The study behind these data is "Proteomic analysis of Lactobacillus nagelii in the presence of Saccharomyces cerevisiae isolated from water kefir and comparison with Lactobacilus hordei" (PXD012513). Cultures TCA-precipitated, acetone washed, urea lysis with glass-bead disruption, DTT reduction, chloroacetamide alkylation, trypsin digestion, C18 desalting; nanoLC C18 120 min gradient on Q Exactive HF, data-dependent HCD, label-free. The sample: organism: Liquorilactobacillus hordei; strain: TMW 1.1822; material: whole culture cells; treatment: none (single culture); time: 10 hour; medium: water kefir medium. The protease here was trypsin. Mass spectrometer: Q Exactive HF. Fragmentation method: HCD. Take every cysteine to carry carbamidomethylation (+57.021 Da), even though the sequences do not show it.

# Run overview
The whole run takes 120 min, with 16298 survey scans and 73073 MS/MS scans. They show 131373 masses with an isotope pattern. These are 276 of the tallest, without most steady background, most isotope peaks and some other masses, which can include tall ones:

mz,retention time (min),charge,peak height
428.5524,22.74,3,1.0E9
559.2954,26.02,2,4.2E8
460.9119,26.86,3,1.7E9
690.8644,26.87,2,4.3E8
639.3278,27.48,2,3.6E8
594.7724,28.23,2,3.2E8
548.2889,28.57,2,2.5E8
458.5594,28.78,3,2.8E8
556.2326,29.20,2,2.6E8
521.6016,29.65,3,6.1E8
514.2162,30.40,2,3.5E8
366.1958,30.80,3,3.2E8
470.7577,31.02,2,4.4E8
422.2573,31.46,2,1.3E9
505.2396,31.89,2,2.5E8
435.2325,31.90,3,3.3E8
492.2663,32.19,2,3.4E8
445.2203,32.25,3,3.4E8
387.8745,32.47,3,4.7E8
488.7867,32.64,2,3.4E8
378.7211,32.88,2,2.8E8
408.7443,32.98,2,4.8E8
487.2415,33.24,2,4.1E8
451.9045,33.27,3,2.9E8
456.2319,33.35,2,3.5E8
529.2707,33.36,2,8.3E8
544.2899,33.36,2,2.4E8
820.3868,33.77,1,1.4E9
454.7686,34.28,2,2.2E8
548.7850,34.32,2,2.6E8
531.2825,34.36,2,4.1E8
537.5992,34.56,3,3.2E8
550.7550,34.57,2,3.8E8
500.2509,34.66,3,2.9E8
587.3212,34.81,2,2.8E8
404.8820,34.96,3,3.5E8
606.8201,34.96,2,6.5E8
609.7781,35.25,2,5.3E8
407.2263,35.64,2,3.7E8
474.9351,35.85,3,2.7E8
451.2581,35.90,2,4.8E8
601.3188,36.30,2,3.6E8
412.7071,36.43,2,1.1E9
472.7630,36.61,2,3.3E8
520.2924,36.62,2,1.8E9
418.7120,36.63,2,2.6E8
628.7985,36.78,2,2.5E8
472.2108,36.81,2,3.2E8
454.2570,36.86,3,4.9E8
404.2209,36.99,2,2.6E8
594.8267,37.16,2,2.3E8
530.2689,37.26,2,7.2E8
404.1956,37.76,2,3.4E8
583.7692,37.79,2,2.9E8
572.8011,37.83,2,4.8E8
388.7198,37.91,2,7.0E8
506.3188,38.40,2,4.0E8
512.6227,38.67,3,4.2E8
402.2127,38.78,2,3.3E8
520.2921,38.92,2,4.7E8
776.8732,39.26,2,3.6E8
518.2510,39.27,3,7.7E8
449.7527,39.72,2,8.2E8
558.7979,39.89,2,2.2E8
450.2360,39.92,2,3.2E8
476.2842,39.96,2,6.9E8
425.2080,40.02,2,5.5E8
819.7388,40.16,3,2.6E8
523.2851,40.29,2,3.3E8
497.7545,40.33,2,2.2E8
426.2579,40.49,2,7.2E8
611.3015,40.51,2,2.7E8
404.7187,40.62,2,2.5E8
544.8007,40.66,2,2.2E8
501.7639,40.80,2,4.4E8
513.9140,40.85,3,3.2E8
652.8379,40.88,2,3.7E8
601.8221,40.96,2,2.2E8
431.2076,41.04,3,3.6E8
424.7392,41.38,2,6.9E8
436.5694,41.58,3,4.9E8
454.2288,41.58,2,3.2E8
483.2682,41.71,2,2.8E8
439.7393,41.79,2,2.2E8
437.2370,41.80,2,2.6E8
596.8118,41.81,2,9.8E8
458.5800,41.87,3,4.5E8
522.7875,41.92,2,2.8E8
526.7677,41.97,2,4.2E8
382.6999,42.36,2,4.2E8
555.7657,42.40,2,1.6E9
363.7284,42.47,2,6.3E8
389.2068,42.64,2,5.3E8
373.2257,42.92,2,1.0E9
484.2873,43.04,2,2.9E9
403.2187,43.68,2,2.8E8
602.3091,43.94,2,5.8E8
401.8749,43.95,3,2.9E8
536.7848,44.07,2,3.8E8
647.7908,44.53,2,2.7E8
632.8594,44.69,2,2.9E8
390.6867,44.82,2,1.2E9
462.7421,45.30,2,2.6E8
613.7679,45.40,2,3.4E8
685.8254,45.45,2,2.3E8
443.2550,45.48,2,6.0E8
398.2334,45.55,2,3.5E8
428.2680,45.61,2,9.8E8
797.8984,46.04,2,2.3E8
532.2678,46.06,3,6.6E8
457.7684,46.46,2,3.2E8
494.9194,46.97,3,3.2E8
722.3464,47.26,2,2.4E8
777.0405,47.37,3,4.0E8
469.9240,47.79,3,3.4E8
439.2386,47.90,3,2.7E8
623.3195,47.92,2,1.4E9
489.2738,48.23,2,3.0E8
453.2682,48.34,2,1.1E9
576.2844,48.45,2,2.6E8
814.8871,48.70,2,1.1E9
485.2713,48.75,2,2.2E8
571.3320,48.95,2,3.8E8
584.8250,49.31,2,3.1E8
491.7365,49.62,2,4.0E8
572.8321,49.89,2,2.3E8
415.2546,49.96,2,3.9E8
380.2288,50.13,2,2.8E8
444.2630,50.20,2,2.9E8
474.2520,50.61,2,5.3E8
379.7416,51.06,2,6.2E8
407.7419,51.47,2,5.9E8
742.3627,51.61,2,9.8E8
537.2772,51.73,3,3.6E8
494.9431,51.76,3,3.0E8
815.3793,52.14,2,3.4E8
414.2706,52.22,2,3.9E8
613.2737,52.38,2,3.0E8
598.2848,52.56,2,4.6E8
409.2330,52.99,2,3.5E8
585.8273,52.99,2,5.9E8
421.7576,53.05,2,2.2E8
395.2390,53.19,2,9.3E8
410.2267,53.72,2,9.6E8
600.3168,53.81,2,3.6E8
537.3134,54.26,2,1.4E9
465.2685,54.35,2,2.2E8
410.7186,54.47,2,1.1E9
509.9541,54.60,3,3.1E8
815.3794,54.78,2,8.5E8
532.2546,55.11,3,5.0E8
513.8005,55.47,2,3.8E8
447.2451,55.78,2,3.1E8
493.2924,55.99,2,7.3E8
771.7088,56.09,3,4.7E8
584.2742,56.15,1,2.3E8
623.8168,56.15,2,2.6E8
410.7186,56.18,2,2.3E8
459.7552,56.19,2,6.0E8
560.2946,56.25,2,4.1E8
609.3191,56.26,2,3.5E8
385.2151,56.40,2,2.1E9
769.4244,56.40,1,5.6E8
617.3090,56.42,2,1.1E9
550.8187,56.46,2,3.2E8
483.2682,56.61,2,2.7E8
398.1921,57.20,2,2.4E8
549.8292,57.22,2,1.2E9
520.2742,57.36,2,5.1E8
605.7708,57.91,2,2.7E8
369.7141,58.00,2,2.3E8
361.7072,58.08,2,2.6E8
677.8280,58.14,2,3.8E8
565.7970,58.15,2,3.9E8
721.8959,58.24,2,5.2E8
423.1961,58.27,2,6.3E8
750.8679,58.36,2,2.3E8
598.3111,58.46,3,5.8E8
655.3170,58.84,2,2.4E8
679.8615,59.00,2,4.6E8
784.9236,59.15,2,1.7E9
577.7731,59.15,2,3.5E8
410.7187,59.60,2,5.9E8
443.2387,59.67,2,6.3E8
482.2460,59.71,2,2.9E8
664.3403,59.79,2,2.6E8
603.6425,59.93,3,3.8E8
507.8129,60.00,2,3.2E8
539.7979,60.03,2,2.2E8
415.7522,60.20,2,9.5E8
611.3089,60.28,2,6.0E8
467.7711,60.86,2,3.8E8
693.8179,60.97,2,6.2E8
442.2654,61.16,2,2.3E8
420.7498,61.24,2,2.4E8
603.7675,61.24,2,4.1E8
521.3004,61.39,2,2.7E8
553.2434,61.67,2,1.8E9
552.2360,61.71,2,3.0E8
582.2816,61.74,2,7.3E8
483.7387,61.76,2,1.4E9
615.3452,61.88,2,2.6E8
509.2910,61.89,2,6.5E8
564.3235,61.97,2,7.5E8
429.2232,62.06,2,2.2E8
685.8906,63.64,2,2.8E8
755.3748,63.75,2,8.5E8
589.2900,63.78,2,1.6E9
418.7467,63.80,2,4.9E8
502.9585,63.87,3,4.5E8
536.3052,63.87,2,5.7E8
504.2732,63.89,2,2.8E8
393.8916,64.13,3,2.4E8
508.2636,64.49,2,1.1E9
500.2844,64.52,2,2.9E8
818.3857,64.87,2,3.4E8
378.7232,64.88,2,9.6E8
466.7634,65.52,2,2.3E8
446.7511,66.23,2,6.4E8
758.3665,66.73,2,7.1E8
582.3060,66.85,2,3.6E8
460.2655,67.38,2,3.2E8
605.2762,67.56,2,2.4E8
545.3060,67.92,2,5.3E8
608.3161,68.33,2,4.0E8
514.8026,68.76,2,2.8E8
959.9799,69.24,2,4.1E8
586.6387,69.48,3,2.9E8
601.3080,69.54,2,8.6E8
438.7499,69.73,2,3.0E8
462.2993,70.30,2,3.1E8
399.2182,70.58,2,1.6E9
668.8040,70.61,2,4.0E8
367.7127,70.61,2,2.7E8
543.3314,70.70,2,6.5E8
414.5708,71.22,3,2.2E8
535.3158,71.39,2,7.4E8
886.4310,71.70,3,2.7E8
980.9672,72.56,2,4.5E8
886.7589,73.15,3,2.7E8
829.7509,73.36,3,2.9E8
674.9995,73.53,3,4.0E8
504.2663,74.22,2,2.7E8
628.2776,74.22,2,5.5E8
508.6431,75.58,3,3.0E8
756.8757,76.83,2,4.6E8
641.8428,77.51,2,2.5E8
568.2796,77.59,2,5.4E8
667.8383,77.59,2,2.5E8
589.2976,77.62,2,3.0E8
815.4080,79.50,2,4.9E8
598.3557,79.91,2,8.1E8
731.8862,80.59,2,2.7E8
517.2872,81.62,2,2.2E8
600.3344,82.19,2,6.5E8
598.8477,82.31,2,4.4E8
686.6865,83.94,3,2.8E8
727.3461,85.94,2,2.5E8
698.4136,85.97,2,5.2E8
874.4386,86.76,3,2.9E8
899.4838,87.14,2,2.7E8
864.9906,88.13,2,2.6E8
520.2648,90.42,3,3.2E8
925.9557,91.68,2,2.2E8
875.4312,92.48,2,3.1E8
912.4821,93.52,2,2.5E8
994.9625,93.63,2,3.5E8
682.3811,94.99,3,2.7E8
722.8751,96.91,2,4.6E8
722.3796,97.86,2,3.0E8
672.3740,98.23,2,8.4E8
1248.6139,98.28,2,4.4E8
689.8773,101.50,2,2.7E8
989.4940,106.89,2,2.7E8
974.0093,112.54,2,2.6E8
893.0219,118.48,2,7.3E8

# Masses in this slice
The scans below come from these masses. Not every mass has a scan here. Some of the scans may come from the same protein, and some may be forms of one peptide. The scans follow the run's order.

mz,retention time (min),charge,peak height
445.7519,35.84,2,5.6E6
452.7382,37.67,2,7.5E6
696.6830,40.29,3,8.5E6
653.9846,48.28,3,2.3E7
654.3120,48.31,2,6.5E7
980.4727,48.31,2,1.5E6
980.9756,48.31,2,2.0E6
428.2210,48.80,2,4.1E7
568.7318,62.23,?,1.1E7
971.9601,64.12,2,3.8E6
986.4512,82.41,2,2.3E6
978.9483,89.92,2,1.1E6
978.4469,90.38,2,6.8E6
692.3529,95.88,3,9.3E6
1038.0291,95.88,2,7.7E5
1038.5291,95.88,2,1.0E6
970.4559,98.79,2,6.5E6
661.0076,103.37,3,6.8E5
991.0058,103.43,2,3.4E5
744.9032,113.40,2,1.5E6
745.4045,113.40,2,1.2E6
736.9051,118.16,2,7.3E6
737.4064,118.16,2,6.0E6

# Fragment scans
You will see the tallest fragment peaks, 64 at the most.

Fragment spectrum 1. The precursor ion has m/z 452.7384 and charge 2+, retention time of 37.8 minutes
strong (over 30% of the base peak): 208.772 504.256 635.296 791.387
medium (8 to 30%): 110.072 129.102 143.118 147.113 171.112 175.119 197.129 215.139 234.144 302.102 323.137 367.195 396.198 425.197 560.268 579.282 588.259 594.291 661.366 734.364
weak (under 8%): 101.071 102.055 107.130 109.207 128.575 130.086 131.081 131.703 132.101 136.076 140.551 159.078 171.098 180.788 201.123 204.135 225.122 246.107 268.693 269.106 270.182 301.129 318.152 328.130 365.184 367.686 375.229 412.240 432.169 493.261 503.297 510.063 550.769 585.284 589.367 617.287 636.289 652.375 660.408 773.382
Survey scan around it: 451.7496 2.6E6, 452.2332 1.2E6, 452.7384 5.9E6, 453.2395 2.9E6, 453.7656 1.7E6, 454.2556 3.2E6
First choice: IGVMHYGK [99%]
From: ABC transporter ATP-binding protein (BSQ49_01080, A0A3S6QM41, Liquorilactobacillus hordei)
Marked peaks:
791.387  y7
635.296  y5
504.256  y4
367.195  y3
129.102  y1-H2O
171.112  b2
396.198  y7^2
425.197  int. GVMH
734.364  y6
147.113  y1
143.118  a2
110.072  immonium H
367.686  y6^2
136.076  immonium Y
204.135  y2
269.106  int. MH
270.182  b3
301.129  int. HY
318.152  y5^2
130.086  y1-NH3
432.169  int. MHY

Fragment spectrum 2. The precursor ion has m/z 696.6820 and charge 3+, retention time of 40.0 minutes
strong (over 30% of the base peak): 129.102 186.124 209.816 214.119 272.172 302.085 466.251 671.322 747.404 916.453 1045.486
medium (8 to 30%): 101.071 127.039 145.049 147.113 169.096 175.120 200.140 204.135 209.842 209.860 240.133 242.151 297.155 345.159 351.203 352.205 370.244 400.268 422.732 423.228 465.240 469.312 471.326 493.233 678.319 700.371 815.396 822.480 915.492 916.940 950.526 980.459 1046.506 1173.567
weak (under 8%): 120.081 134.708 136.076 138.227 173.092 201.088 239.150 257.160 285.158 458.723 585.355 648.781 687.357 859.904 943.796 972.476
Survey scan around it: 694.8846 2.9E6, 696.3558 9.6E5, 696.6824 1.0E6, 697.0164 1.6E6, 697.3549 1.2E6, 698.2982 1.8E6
First choice: KQIVYDPAQETDDANKPR [99%]
From: ABC transporter ATP-binding protein (BSQ49_01080, A0A3S6QM41, Liquorilactobacillus hordei)
Marked peaks:
272.172  y2
671.322  y12^2
747.404  b6
916.453  y8
1045.486  y9
815.396  y7
240.133  b2-NH3
915.492  b8
101.071  immonium Q
700.371  y6
422.732  b7^2
242.151  int. QI
297.155  int. PAQ
169.096  int. PA
400.268  y3
370.244  b3
469.312  b4
1173.567  y10
980.459  y17^2
175.120  y1
859.904  y15^2
239.150  b2-H2O
257.160  b2
585.355  y5
458.723  y8^2
136.076  immonium Y

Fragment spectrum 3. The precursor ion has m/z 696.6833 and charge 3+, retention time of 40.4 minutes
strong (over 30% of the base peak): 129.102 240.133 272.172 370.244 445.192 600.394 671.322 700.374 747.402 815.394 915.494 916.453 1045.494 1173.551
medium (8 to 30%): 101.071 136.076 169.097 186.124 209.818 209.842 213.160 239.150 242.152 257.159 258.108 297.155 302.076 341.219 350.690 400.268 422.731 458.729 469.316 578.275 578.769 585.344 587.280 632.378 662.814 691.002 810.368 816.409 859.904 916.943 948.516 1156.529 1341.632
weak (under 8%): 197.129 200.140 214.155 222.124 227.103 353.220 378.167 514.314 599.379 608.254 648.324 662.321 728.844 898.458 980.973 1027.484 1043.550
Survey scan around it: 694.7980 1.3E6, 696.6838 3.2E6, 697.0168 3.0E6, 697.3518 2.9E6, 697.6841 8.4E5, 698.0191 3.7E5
Same precursor as scan 2 and at about the same time. Shared peaks include scan 2's y6, y7, y8, y8^2, y9, y10, y12^2 and y15^2.
First choice: KQIVYDPAQETDDANKPR [99%]
From: ABC transporter ATP-binding protein (BSQ49_01080, A0A3S6QM41, Liquorilactobacillus hordei)
Marked peaks:
671.322  y12^2
747.402  b6
916.453  y8
272.172  y2
1045.494  y9
915.494  b8
700.374  y6
815.394  y7
370.244  b3
1173.551  y10
240.133  b2-NH3
810.368  y14^2
469.316  b4
239.150  b2-H2O
585.344  y5
297.155  int. PAQ
422.731  b7^2
101.071  immonium Q
578.769  y10-NH3^2
587.280  y10^2
662.814  y12-NH3^2
859.904  y15^2
578.275  y10-H2O^2
632.378  b5
691.002  parent-NH3^3
458.729  y8^2
341.219  int. QIV
213.160  int. IV
169.097  int. PA
257.159  b2
242.152  int. QI
258.108  int. QE
400.268  y3
136.076  immonium Y
350.690  y6^2
1341.632  y12
1156.529  y10-NH3
514.314  y4
378.167  int. VYD
1027.484  y9-H2O
662.321  y12-H2O^2
353.220  b3-NH3
1043.550  b9
214.155  int. QI-CO
728.844  y13^2
898.458  b8-NH3

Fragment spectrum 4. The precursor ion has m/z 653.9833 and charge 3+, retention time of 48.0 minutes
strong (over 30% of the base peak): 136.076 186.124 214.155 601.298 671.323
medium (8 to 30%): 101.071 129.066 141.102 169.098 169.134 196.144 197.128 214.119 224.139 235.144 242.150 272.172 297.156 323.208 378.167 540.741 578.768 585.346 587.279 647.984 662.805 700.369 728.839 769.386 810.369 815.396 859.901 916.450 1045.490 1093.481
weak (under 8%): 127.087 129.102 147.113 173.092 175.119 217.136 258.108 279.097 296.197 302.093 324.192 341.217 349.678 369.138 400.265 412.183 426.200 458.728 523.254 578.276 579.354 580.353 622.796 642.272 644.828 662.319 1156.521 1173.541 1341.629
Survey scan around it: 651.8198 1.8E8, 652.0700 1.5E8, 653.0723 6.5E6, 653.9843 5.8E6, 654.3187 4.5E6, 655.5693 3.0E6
Against scan 2, this peptide measures about 128.10 Da lighter. The peaks in common include scan 2's y6, y7, y8, y8^2, y9, y10, y12^2 and y15^2. Shifted by that mass: scan 2's b3 to 242.150 (b2 here), b4 to 341.217 (b3 here).
First choice: QIVYDPAQETDDANKPR [99%]
From: ABC transporter ATP-binding protein (BSQ49_01080, A0A3S6QM41, Liquorilactobacillus hordei)
Marked peaks:
671.323  y12^2
214.155  a2
136.076  immonium Y
601.298  b5-H2O
916.450  y8
272.172  y2
1045.490  y9
810.369  y14^2
728.839  y13^2
859.901  y15^2
141.102  int. PA-CO
815.396  y7
169.098  int. PA
769.386  b7-H2O
224.139  b2-H2O
700.369  y6
242.150  b2
647.984  parent-H2O^3
585.346  y5
587.279  y10^2
101.071  a1
297.156  int. PAQ
662.805  y12-NH3^2
378.167  int. VYD
578.768  y10-NH3^2
323.208  b3-H2O
324.192  b3-NH3
622.796  y11^2
1173.541  y10
662.319  y12-H2O^2
458.728  y8^2
1156.521  y10-NH3
279.097  int. YD
341.217  b3
400.265  y3
426.200  int. PAQE
175.119  y1
1341.629  y12
523.254  y9^2
578.276  y10-H2O^2
642.272  int. PAQETD
412.183  int. DPAQ
258.108  int. QE

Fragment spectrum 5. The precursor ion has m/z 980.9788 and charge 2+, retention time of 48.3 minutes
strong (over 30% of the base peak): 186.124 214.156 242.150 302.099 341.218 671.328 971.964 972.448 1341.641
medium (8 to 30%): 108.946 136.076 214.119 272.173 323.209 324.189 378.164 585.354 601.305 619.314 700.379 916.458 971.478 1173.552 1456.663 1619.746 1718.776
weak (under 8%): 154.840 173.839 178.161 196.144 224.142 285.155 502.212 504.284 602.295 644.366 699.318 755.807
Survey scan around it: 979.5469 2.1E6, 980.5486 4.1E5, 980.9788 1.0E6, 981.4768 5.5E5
First choice: QIVYDPAQETDDANKPR selected as M+1 [99%]
From: ABC transporter ATP-binding protein (BSQ49_01080, A0A3S6QM41, Liquorilactobacillus hordei)
Marked peaks:
1341.641  y12
242.150  b2
214.156  a2
341.218  b3
302.099  int. DDA
971.964  parent-NH3^2
671.328  y12^2
272.173  y2
971.478  parent-H2O^2
323.209  b3-H2O
619.314  b5
601.305  b5-H2O
700.379  y6
585.354  y5
324.189  b3-NH3
1619.746  y14
1456.663  y13
136.076  immonium Y
916.458  y8
1718.776  y15
1173.552  y10
378.164  int. VYD
224.142  b2-H2O
504.284  b4

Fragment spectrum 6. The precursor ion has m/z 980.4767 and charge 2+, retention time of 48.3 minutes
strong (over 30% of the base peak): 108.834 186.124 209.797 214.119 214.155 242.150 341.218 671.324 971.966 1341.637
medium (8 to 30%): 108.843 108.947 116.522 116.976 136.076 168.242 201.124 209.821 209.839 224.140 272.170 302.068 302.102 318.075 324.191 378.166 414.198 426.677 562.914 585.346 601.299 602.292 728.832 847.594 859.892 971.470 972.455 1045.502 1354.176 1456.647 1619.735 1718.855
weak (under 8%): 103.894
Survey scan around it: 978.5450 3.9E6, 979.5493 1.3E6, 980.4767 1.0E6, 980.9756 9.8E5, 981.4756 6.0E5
Same neutral mass as scan 4, at another charge and at about the same time. Recurring here: that scan's b3, y2, y5, y9, y12, y12^2, y13^2 and y15^2.
First choice: QIVYDPAQETDDANKPR [90%]
From: ABC transporter ATP-binding protein (BSQ49_01080, A0A3S6QM41, Liquorilactobacillus hordei)
Marked peaks:
1341.637  y12
671.324  y12^2
242.150  b2
971.966  parent-NH3^2
214.155  a2
341.218  b3
601.299  b5-H2O
324.191  b3-NH3
378.166  int. VYD
136.076  immonium Y
971.470  parent-H2O^2
1456.647  y13
1045.502  y9
272.170  y2
585.346  y5
1619.735  y14
728.832  y13^2
224.140  b2-H2O
859.892  y15^2
602.292  b5-NH3

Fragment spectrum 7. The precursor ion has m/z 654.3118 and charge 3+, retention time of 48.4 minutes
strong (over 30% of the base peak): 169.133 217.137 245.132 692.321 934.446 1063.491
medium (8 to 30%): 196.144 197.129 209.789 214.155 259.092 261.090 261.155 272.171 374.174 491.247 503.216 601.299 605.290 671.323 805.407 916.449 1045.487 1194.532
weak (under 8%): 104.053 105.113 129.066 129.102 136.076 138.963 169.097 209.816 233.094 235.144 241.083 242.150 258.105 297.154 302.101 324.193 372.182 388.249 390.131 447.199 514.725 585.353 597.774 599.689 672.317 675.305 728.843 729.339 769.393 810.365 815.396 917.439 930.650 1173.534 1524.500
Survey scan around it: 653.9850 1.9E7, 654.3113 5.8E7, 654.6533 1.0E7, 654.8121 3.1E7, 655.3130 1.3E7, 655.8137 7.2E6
First choice: QIVYDPAQETDDANKPR selected as M+1 [90%]
From: ABC transporter ATP-binding protein (BSQ49_01080, A0A3S6QM41, Liquorilactobacillus hordei)
Marked peaks:
671.323  y12^2
1045.487  y9
214.155  a2
916.449  y8
601.299  b5-H2O
272.171  y2
242.150  b2
136.076  immonium Y
769.393  b7-H2O
729.339  y13^2 iso1
728.843  y13^2
585.353  y5
810.365  y14^2
815.396  y7
1173.534  y10
324.193  b3-NH3

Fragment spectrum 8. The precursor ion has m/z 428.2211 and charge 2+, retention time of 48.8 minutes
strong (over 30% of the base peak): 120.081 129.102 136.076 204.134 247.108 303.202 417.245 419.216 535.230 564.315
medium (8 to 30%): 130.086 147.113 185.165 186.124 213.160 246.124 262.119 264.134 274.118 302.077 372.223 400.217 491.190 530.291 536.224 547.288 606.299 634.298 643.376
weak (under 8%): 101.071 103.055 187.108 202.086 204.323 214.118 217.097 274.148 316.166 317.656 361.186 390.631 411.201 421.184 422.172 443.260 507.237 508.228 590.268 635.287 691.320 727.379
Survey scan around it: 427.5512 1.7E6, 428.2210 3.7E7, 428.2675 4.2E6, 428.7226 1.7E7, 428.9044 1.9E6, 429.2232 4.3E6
First choice: QYFNVGK [99%]
From: ABC transporter ATP-binding protein (BSQ49_01080, A0A3S6QM41, Liquorilactobacillus hordei)
Marked peaks:
120.081  immonium F
204.134  y2
419.216  parent-H2O^2
564.315  y5
417.245  y4
535.230  b4-H2O
129.102  y1-H2O
303.202  y3
136.076  immonium Y
262.119  int. FN
147.113  y1
186.124  y2-H2O
130.086  y1-NH3
264.134  a2
274.118  b2-H2O
400.217  y4-NH3
547.288  y5-NH3
634.298  b5-H2O
691.320  b6-H2O
422.172  b3-NH3
727.379  y6
101.071  a1
214.118  int. NV
187.108  y2-NH3
421.184  b3-H2O
411.201  a3
274.148  y5-NH3^2
635.287  b5-NH3
361.186  int. FNV
Probably mixed in: VLISAPAGK/2 at m/z 428.27, with b2 213.160, y4 372.223, y5 443.260, y6 530.291, y7 643.376

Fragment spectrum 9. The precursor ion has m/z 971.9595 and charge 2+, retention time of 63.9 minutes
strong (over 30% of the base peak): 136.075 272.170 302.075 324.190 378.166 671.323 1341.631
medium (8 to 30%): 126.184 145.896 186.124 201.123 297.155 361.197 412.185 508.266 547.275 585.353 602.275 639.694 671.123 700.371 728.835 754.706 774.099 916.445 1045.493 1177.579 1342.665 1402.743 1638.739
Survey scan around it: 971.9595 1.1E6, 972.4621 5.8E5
Relative to scan 4, the neutral mass is about 17.02 Da lighter. Shared peaks include that scan's y2, y5, y6, y8, y9, y12, y12^2 and y13^2. Shifted by that mass: scan 4's b3 to 324.190.
First choice: [Gln->pyro-Glu]-QIVYDPAQETDDANKPR [99%]
From: ABC transporter ATP-binding protein (BSQ49_01080, A0A3S6QM41, Liquorilactobacillus hordei)
Marked peaks:
671.323  y12^2
1341.631  y12
136.075  immonium Y
272.170  y2
378.166  int. VYD
324.190  b3
916.445  y8
297.155  int. PAQ
1045.493  y9
700.371  y6
728.835  y13^2
585.353  y5
602.275  b5

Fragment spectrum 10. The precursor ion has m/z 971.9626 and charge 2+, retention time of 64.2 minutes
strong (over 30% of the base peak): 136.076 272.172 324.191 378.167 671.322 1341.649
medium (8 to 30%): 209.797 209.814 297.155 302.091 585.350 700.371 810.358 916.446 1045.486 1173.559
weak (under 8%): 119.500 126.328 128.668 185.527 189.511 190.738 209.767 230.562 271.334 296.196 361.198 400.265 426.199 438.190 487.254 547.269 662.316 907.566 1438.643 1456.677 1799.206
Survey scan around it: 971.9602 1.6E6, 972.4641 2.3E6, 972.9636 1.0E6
The same precursor as scan 9 and at about the same time. Shared peaks include that scan's b3, y2, y5, y6, y8, y9, y12 and y12^2.
First choice: [Gln->pyro-Glu]-QIVYDPAQETDDANKPR [99%]
From: ABC transporter ATP-binding protein (BSQ49_01080, A0A3S6QM41, Liquorilactobacillus hordei)
Marked peaks:
671.322  y12^2
1341.649  y12
272.172  y2
136.076  immonium Y
324.191  b3
378.167  int. VYD
297.155  int. PAQ
1045.486  y9
916.446  y8
585.350  y5
1173.559  y10
810.358  y14^2
700.371  y6
1456.677  y13
662.316  y12-H2O^2
400.265  y3
1438.643  y13-H2O
426.199  int. PAQE
296.196  a3
487.254  b4

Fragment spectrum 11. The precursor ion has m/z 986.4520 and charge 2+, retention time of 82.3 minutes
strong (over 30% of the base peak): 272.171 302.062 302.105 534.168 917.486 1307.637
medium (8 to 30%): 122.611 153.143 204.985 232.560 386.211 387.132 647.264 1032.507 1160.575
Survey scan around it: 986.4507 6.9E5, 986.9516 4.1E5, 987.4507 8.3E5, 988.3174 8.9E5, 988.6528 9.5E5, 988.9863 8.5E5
First choice: EM[Oxidation]QM[Oxidation]IFQDPYASLNPR [90%]
From: ABC transporter ATP-binding protein (BSQ49_01080, A0A3S6QM41, Liquorilactobacillus hordei)
Marked peaks:
917.486  y8
534.168  b4-H2O
1307.637  y11
272.171  y2
387.132  b3-H2O
1032.507  y9
1160.575  y10
647.264  b5-H2O
386.211  y3

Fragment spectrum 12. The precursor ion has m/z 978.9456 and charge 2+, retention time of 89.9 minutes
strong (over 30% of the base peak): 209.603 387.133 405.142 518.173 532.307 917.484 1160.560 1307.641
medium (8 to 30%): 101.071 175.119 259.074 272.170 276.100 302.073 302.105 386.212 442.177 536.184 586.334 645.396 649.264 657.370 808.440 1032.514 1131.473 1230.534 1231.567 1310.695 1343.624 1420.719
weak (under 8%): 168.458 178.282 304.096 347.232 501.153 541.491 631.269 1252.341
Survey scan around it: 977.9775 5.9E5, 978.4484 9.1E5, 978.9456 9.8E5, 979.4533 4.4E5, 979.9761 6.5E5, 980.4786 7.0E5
First choice: EM[Oxidation]QMIFQDPYASLNPR selected as M+1 [90%]
From: ABC transporter ATP-binding protein (BSQ49_01080, A0A3S6QM41, Liquorilactobacillus hordei)
Marked peaks:
917.484  y8
387.133  b3-H2O
1307.641  y11
518.173  b4-H2O
1160.560  y10
405.142  b3
272.170  y2
1032.514  y9
386.212  y3
536.184  b4
586.334  y5
175.119  y1
657.370  y6
649.264  b5
1420.719  y12
276.100  int. M[Oxidation]Q
259.074  b2-H2O
101.071  immonium Q
631.269  b5-H2O

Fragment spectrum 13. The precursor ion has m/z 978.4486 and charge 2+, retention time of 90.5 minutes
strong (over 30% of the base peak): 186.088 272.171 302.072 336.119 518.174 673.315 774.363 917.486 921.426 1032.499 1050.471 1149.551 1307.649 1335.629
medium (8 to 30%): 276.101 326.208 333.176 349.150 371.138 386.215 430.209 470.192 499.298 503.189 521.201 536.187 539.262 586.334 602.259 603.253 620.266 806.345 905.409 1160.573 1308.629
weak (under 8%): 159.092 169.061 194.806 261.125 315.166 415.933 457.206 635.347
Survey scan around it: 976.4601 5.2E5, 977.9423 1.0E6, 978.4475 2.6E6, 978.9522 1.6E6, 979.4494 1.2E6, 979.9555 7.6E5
Relative to scan 11, the neutral mass is about 16.01 Da lighter. Shared peaks include scan 11's y2, y3, y8, y9, y10 and y11.
First choice: EMQM[Oxidation]IFQDPYASLNPR [98%]
From: ABC transporter ATP-binding protein (BSQ49_01080, A0A3S6QM41, Liquorilactobacillus hordei)
Marked peaks:
917.486  y8
1307.649  y11
518.174  b4-H2O
1032.499  y9
272.171  y2
371.138  b3-H2O
1160.573  y10
586.334  y5
386.215  y3
536.187  b4
499.298  y4
905.409  y15-NH3^2
315.166  int. SLN
Probably mixed in: GQYGDVWVEFTPNEEGK/2 at m/z 977.94, with b2 186.088, y3 333.176, b3 349.150, b5 521.201, b6 620.266, y6 673.315, y7 774.363, b7 806.345, y9 1050.471, y10 1149.551, y11 1335.629

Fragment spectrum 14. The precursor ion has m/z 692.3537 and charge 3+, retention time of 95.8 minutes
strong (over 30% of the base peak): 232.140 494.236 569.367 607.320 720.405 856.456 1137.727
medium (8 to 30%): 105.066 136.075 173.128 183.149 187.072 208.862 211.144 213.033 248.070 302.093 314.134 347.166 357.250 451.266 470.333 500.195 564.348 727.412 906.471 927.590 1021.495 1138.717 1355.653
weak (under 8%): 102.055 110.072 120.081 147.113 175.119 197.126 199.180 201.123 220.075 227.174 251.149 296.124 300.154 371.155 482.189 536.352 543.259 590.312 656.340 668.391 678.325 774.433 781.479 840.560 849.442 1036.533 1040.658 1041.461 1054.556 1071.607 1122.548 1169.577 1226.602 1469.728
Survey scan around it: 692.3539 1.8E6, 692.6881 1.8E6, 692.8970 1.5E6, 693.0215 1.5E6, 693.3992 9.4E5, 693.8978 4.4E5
First choice: SIIHLYEPTDGEIIFDGR [99%]
From: ABC transporter ATP-binding protein (BSQ49_01080, A0A3S6QM41, Liquorilactobacillus hordei)
Marked peaks:
607.320  y5
494.236  y4
232.140  y2
856.456  b7
720.405  y6
1355.653  b12
347.166  y3
564.348  b5
906.471  y8
451.266  b4
727.412  b6
173.128  a2
314.134  int. PTD
500.195  int. PTDGE
1021.495  y9
187.072  int. GE
136.075  immonium Y
201.123  b2
251.149  int. IH
102.055  immonium E
1226.602  b11
199.180  int. II-CO
110.072  immonium H
296.124  int. PTD-H2O
1169.577  b10
543.259  int. HLYE
678.325  b12^2
120.081  immonium F
175.119  y1
849.442  y7
371.155  int. PTDG
1054.556  b9
1036.533  b9-H2O
227.174  int. II
536.352  a5
1122.548  y10
300.154  int. GEI

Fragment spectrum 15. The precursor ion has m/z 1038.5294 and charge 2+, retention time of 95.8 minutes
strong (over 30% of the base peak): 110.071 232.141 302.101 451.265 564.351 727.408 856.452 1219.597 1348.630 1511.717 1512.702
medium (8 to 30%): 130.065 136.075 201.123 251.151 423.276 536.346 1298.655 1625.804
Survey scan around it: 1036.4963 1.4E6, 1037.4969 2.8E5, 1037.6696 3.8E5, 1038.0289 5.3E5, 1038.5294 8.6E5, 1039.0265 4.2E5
First choice: SIIHLYEPTDGEIIFDGR selected as M+1 [90%]
From: ABC transporter ATP-binding protein (BSQ49_01080, A0A3S6QM41, Liquorilactobacillus hordei)
Marked peaks:
564.351  b5
451.265  b4
1219.597  y11
1511.717  y13
232.141  y2
856.452  b7
1348.630  y12
110.071  immonium H
727.408  b6
251.151  int. IH
136.075  immonium Y
201.123  b2

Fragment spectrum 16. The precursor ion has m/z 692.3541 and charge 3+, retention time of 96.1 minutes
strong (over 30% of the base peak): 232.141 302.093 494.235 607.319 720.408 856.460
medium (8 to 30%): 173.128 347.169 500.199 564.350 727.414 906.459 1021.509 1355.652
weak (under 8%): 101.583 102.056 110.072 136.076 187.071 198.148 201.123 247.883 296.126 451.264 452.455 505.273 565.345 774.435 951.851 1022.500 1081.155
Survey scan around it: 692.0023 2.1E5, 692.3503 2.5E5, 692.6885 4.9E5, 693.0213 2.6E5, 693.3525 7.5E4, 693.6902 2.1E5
The same precursor as scan 14 and at about the same time. Recurring here: scan 14's b12, y2, y3, y4, y5, y6, y8 and y9.
First choice: SIIHLYEPTDGEIIFDGR [99%]
From: ABC transporter ATP-binding protein (BSQ49_01080, A0A3S6QM41, Liquorilactobacillus hordei)
Marked peaks:
607.319  y5
494.235  y4
232.141  y2
856.460  b7
720.408  y6
1355.652  b12
564.350  b5
727.414  b6
500.199  int. PTDGE
173.128  a2
1021.509  y9
347.169  y3
906.459  y8
136.076  immonium Y
201.123  b2
187.071  int. GE
102.056  immonium E
451.264  b4
110.072  immonium H

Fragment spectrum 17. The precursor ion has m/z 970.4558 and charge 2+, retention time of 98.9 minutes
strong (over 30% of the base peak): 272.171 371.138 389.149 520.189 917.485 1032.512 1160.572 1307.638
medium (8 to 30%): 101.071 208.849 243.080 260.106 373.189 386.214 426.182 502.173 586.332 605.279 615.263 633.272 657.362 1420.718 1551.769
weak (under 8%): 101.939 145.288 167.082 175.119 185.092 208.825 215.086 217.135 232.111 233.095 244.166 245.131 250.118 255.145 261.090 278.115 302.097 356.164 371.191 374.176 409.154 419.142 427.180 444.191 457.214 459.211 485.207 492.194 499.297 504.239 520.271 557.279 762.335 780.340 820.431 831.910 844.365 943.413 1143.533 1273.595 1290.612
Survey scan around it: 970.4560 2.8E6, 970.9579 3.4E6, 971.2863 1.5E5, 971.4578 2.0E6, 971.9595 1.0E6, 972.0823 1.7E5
Compared with scan 13, the neutral mass is about 15.99 Da lighter. Shared peaks include scan 13's y2, y3, y4, y5, y8, y9, y10 and y11. Shifted by that mass: scan 13's b4 to 520.189.
First choice: EMQMIFQDPYASLNPR [99%]
From: ABC transporter ATP-binding protein (BSQ49_01080, A0A3S6QM41, Liquorilactobacillus hordei)
Marked peaks:
917.485  y8
1307.638  y11
389.149  b3
371.138  b3-H2O
520.189  b4
272.171  y2
1032.512  y9
1160.572  y10
502.173  b4-H2O
1420.718  y12
586.332  y5
260.106  int. MQ
633.272  b5
386.214  y3
101.071  immonium Q
243.080  b2-H2O
615.263  b5-H2O
1551.769  y13
373.189  int. QMI
657.362  y6
605.279  a5
1143.533  y10-NH3
492.194  a4
175.119  y1
780.340  b6
499.297  y4
233.095  a2
261.090  b2
217.135  int. MI-CO
245.131  int. MI
1290.612  y11-NH3
232.111  int. MQ-CO
820.431  y7
255.145  y2-NH3
762.335  b6-H2O
831.910  y14-NH3^2

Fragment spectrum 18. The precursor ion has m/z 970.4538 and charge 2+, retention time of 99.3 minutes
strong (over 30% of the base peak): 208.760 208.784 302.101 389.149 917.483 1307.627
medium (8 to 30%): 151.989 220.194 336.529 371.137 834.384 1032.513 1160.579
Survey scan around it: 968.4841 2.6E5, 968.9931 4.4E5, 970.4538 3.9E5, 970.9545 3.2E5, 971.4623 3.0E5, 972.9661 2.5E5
Same precursor as scan 17 and at about the same time. Shared peaks include scan 17's b3, y8, y9, y10 and y11.
First choice: EMQMIFQDPYASLNPR [90%]
From: ABC transporter ATP-binding protein (BSQ49_01080, A0A3S6QM41, Liquorilactobacillus hordei)
Marked peaks:
917.483  y8
389.149  b3
1307.627  y11
371.137  b3-H2O
1032.513  y9
1160.579  y10

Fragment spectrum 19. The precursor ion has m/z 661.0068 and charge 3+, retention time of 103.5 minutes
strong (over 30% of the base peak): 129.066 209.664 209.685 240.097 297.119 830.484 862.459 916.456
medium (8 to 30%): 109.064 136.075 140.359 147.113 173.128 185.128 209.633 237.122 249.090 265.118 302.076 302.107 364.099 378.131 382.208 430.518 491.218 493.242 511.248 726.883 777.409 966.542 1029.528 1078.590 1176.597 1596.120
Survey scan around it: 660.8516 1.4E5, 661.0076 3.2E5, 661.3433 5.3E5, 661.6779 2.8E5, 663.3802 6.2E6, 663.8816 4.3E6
First choice: EQGLTYLFIAHDLSM[Oxidation]VK [90%]
From: ABC transporter ATP-binding protein (BSQ49_01080, A0A3S6QM41, Liquorilactobacillus hordei)
Marked peaks:
297.119  b3-H2O
240.097  b2-H2O
862.459  y15^2
916.456  y8
726.883  y12^2
1176.597  y10
777.409  y13^2
1029.528  y9
511.248  b5-H2O
136.075  immonium Y
147.113  y1

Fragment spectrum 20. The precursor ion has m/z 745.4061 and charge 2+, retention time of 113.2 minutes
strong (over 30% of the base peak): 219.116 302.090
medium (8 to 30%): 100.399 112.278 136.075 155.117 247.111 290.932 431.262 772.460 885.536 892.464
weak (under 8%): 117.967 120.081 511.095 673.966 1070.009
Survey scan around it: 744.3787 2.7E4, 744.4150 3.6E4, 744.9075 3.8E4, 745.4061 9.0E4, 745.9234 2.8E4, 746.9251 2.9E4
First choice: M[Oxidation]VEDLLEIVGLNK selected as M+1 [90%]
From: ABC transporter ATP-binding protein (BSQ49_01080, A0A3S6QM41, Liquorilactobacillus hordei)
Marked peaks:
219.116  a2
431.262  y4
247.111  b2
885.536  y8
772.460  y7

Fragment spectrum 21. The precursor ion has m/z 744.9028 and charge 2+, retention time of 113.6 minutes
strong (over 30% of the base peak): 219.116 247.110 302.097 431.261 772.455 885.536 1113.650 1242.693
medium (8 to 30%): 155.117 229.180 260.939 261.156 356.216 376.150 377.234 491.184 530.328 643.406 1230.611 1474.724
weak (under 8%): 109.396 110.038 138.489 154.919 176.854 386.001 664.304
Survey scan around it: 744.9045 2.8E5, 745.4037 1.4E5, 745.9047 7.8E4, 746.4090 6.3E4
First choice: M[Oxidation]VEDLLEIVGLNK [99%]
From: ABC transporter ATP-binding protein (BSQ49_01080, A0A3S6QM41, Liquorilactobacillus hordei)
Marked peaks:
219.116  a2
431.261  y4
247.110  b2
885.536  y8
1242.693  y11
772.455  y7
1113.650  y10
530.328  y5
491.184  b4
261.156  y2
376.150  b3
356.216  int. LLE
643.406  y6

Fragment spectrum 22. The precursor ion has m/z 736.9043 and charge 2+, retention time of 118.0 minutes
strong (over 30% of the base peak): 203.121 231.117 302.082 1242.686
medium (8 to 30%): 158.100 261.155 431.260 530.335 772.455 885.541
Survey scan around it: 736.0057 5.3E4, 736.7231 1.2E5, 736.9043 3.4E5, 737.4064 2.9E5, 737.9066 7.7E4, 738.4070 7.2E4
Compared with scan 21, this peptide measures about 16.00 Da lighter. Recurring here: that scan's y2, y4, y5, y7, y8 and y11. Shifted by that mass: that scan's b2 to 231.117.
First choice: MVEDLLEIVGLNK [99%]
From: ABC transporter ATP-binding protein (BSQ49_01080, A0A3S6QM41, Liquorilactobacillus hordei)
Marked peaks:
203.121  a2
231.117  b2
1242.686  y11
885.541  y8
431.260  y4
772.455  y7
530.335  y5
261.155  y2

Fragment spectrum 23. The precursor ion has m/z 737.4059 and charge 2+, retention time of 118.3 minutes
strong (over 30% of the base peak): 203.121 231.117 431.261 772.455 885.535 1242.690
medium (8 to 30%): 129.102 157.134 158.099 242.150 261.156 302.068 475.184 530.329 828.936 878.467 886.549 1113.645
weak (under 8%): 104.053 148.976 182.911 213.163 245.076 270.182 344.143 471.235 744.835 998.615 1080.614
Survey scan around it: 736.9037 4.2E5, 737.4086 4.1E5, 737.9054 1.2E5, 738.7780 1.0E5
First choice: MVEDLLEIVGLNK selected as M+1 [99%]
From: ABC transporter ATP-binding protein (BSQ49_01080, A0A3S6QM41, Liquorilactobacillus hordei)
Marked peaks:
203.121  a2
231.117  b2
772.455  y7
1242.690  y11
431.261  y4
885.535  y8
475.184  b4
261.156  y2
530.329  y5
1113.645  y10
129.102  y1-H2O
245.076  int. ED
344.143  int. VED
104.053  immonium M
998.615  y9
270.182  int. IVG

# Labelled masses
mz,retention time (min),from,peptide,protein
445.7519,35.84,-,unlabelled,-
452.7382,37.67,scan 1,IGVMHYGK,ABC transporter ATP-binding protein (A0A3S6QM41)
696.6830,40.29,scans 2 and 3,KQIVYDPAQETDDANKPR,ABC transporter ATP-binding protein (A0A3S6QM41)
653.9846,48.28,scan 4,QIVYDPAQETDDANKPR,ABC transporter ATP-binding protein (A0A3S6QM41)
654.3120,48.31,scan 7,QIVYDPAQETDDANKPR selected as M+1,ABC transporter ATP-binding protein (A0A3S6QM41)
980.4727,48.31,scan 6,QIVYDPAQETDDANKPR,ABC transporter ATP-binding protein (A0A3S6QM41)
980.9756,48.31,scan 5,QIVYDPAQETDDANKPR selected as M+1,ABC transporter ATP-binding protein (A0A3S6QM41)
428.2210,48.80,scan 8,QYFNVGK,ABC transporter ATP-binding protein (A0A3S6QM41)
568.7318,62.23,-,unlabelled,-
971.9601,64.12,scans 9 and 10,[Gln->pyro-Glu]-QIVYDPAQETDDANKPR,ABC transporter ATP-binding protein (A0A3S6QM41)
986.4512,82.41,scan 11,EM[Oxidation]QM[Oxidation]IFQDPYASLNPR,ABC transporter ATP-binding protein (A0A3S6QM41)
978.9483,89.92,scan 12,EM[Oxidation]QMIFQDPYASLNPR selected as M+1,ABC transporter ATP-binding protein (A0A3S6QM41)
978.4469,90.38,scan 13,EMQM[Oxidation]IFQDPYASLNPR,ABC transporter ATP-binding protein (A0A3S6QM41)
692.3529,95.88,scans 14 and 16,SIIHLYEPTDGEIIFDGR,ABC transporter ATP-binding protein (A0A3S6QM41)
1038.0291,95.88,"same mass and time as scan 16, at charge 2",SIIHLYEPTDGEIIFDGR,ABC transporter ATP-binding protein (A0A3S6QM41)
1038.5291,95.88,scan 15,SIIHLYEPTDGEIIFDGR selected as M+1,ABC transporter ATP-binding protein (A0A3S6QM41)
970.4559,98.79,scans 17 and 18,EMQMIFQDPYASLNPR,ABC transporter ATP-binding protein (A0A3S6QM41)
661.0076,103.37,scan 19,EQGLTYLFIAHDLSM[Oxidation]VK,ABC transporter ATP-binding protein (A0A3S6QM41)
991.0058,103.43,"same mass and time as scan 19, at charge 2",EQGLTYLFIAHDLSM[Oxidation]VK,ABC transporter ATP-binding protein (A0A3S6QM41)
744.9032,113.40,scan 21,M[Oxidation]VEDLLEIVGLNK,ABC transporter ATP-binding protein (A0A3S6QM41)
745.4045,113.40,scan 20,M[Oxidation]VEDLLEIVGLNK selected as M+1,ABC transporter ATP-binding protein (A0A3S6QM41)
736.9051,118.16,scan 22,MVEDLLEIVGLNK,ABC transporter ATP-binding protein (A0A3S6QM41)
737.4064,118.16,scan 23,MVEDLLEIVGLNK selected as M+1,ABC transporter ATP-binding protein (A0A3S6QM41)

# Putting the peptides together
- Scans 1, 2, 3, 4, 5, 6, 7, 8, 9, 10, 11, 12, 13, 14, 15, 16, 17, 18, 19, 20, 21, 22 and 23: 8 peptides of ABC transporter ATP-binding protein (BSQ49_01080, A0A3S6QM41, Liquorilactobacillus hordei). These scans cover residues 16-22, 58-75, 92-107, 133-145, 203-219, 225-232 and 270-287 of its 317 residues.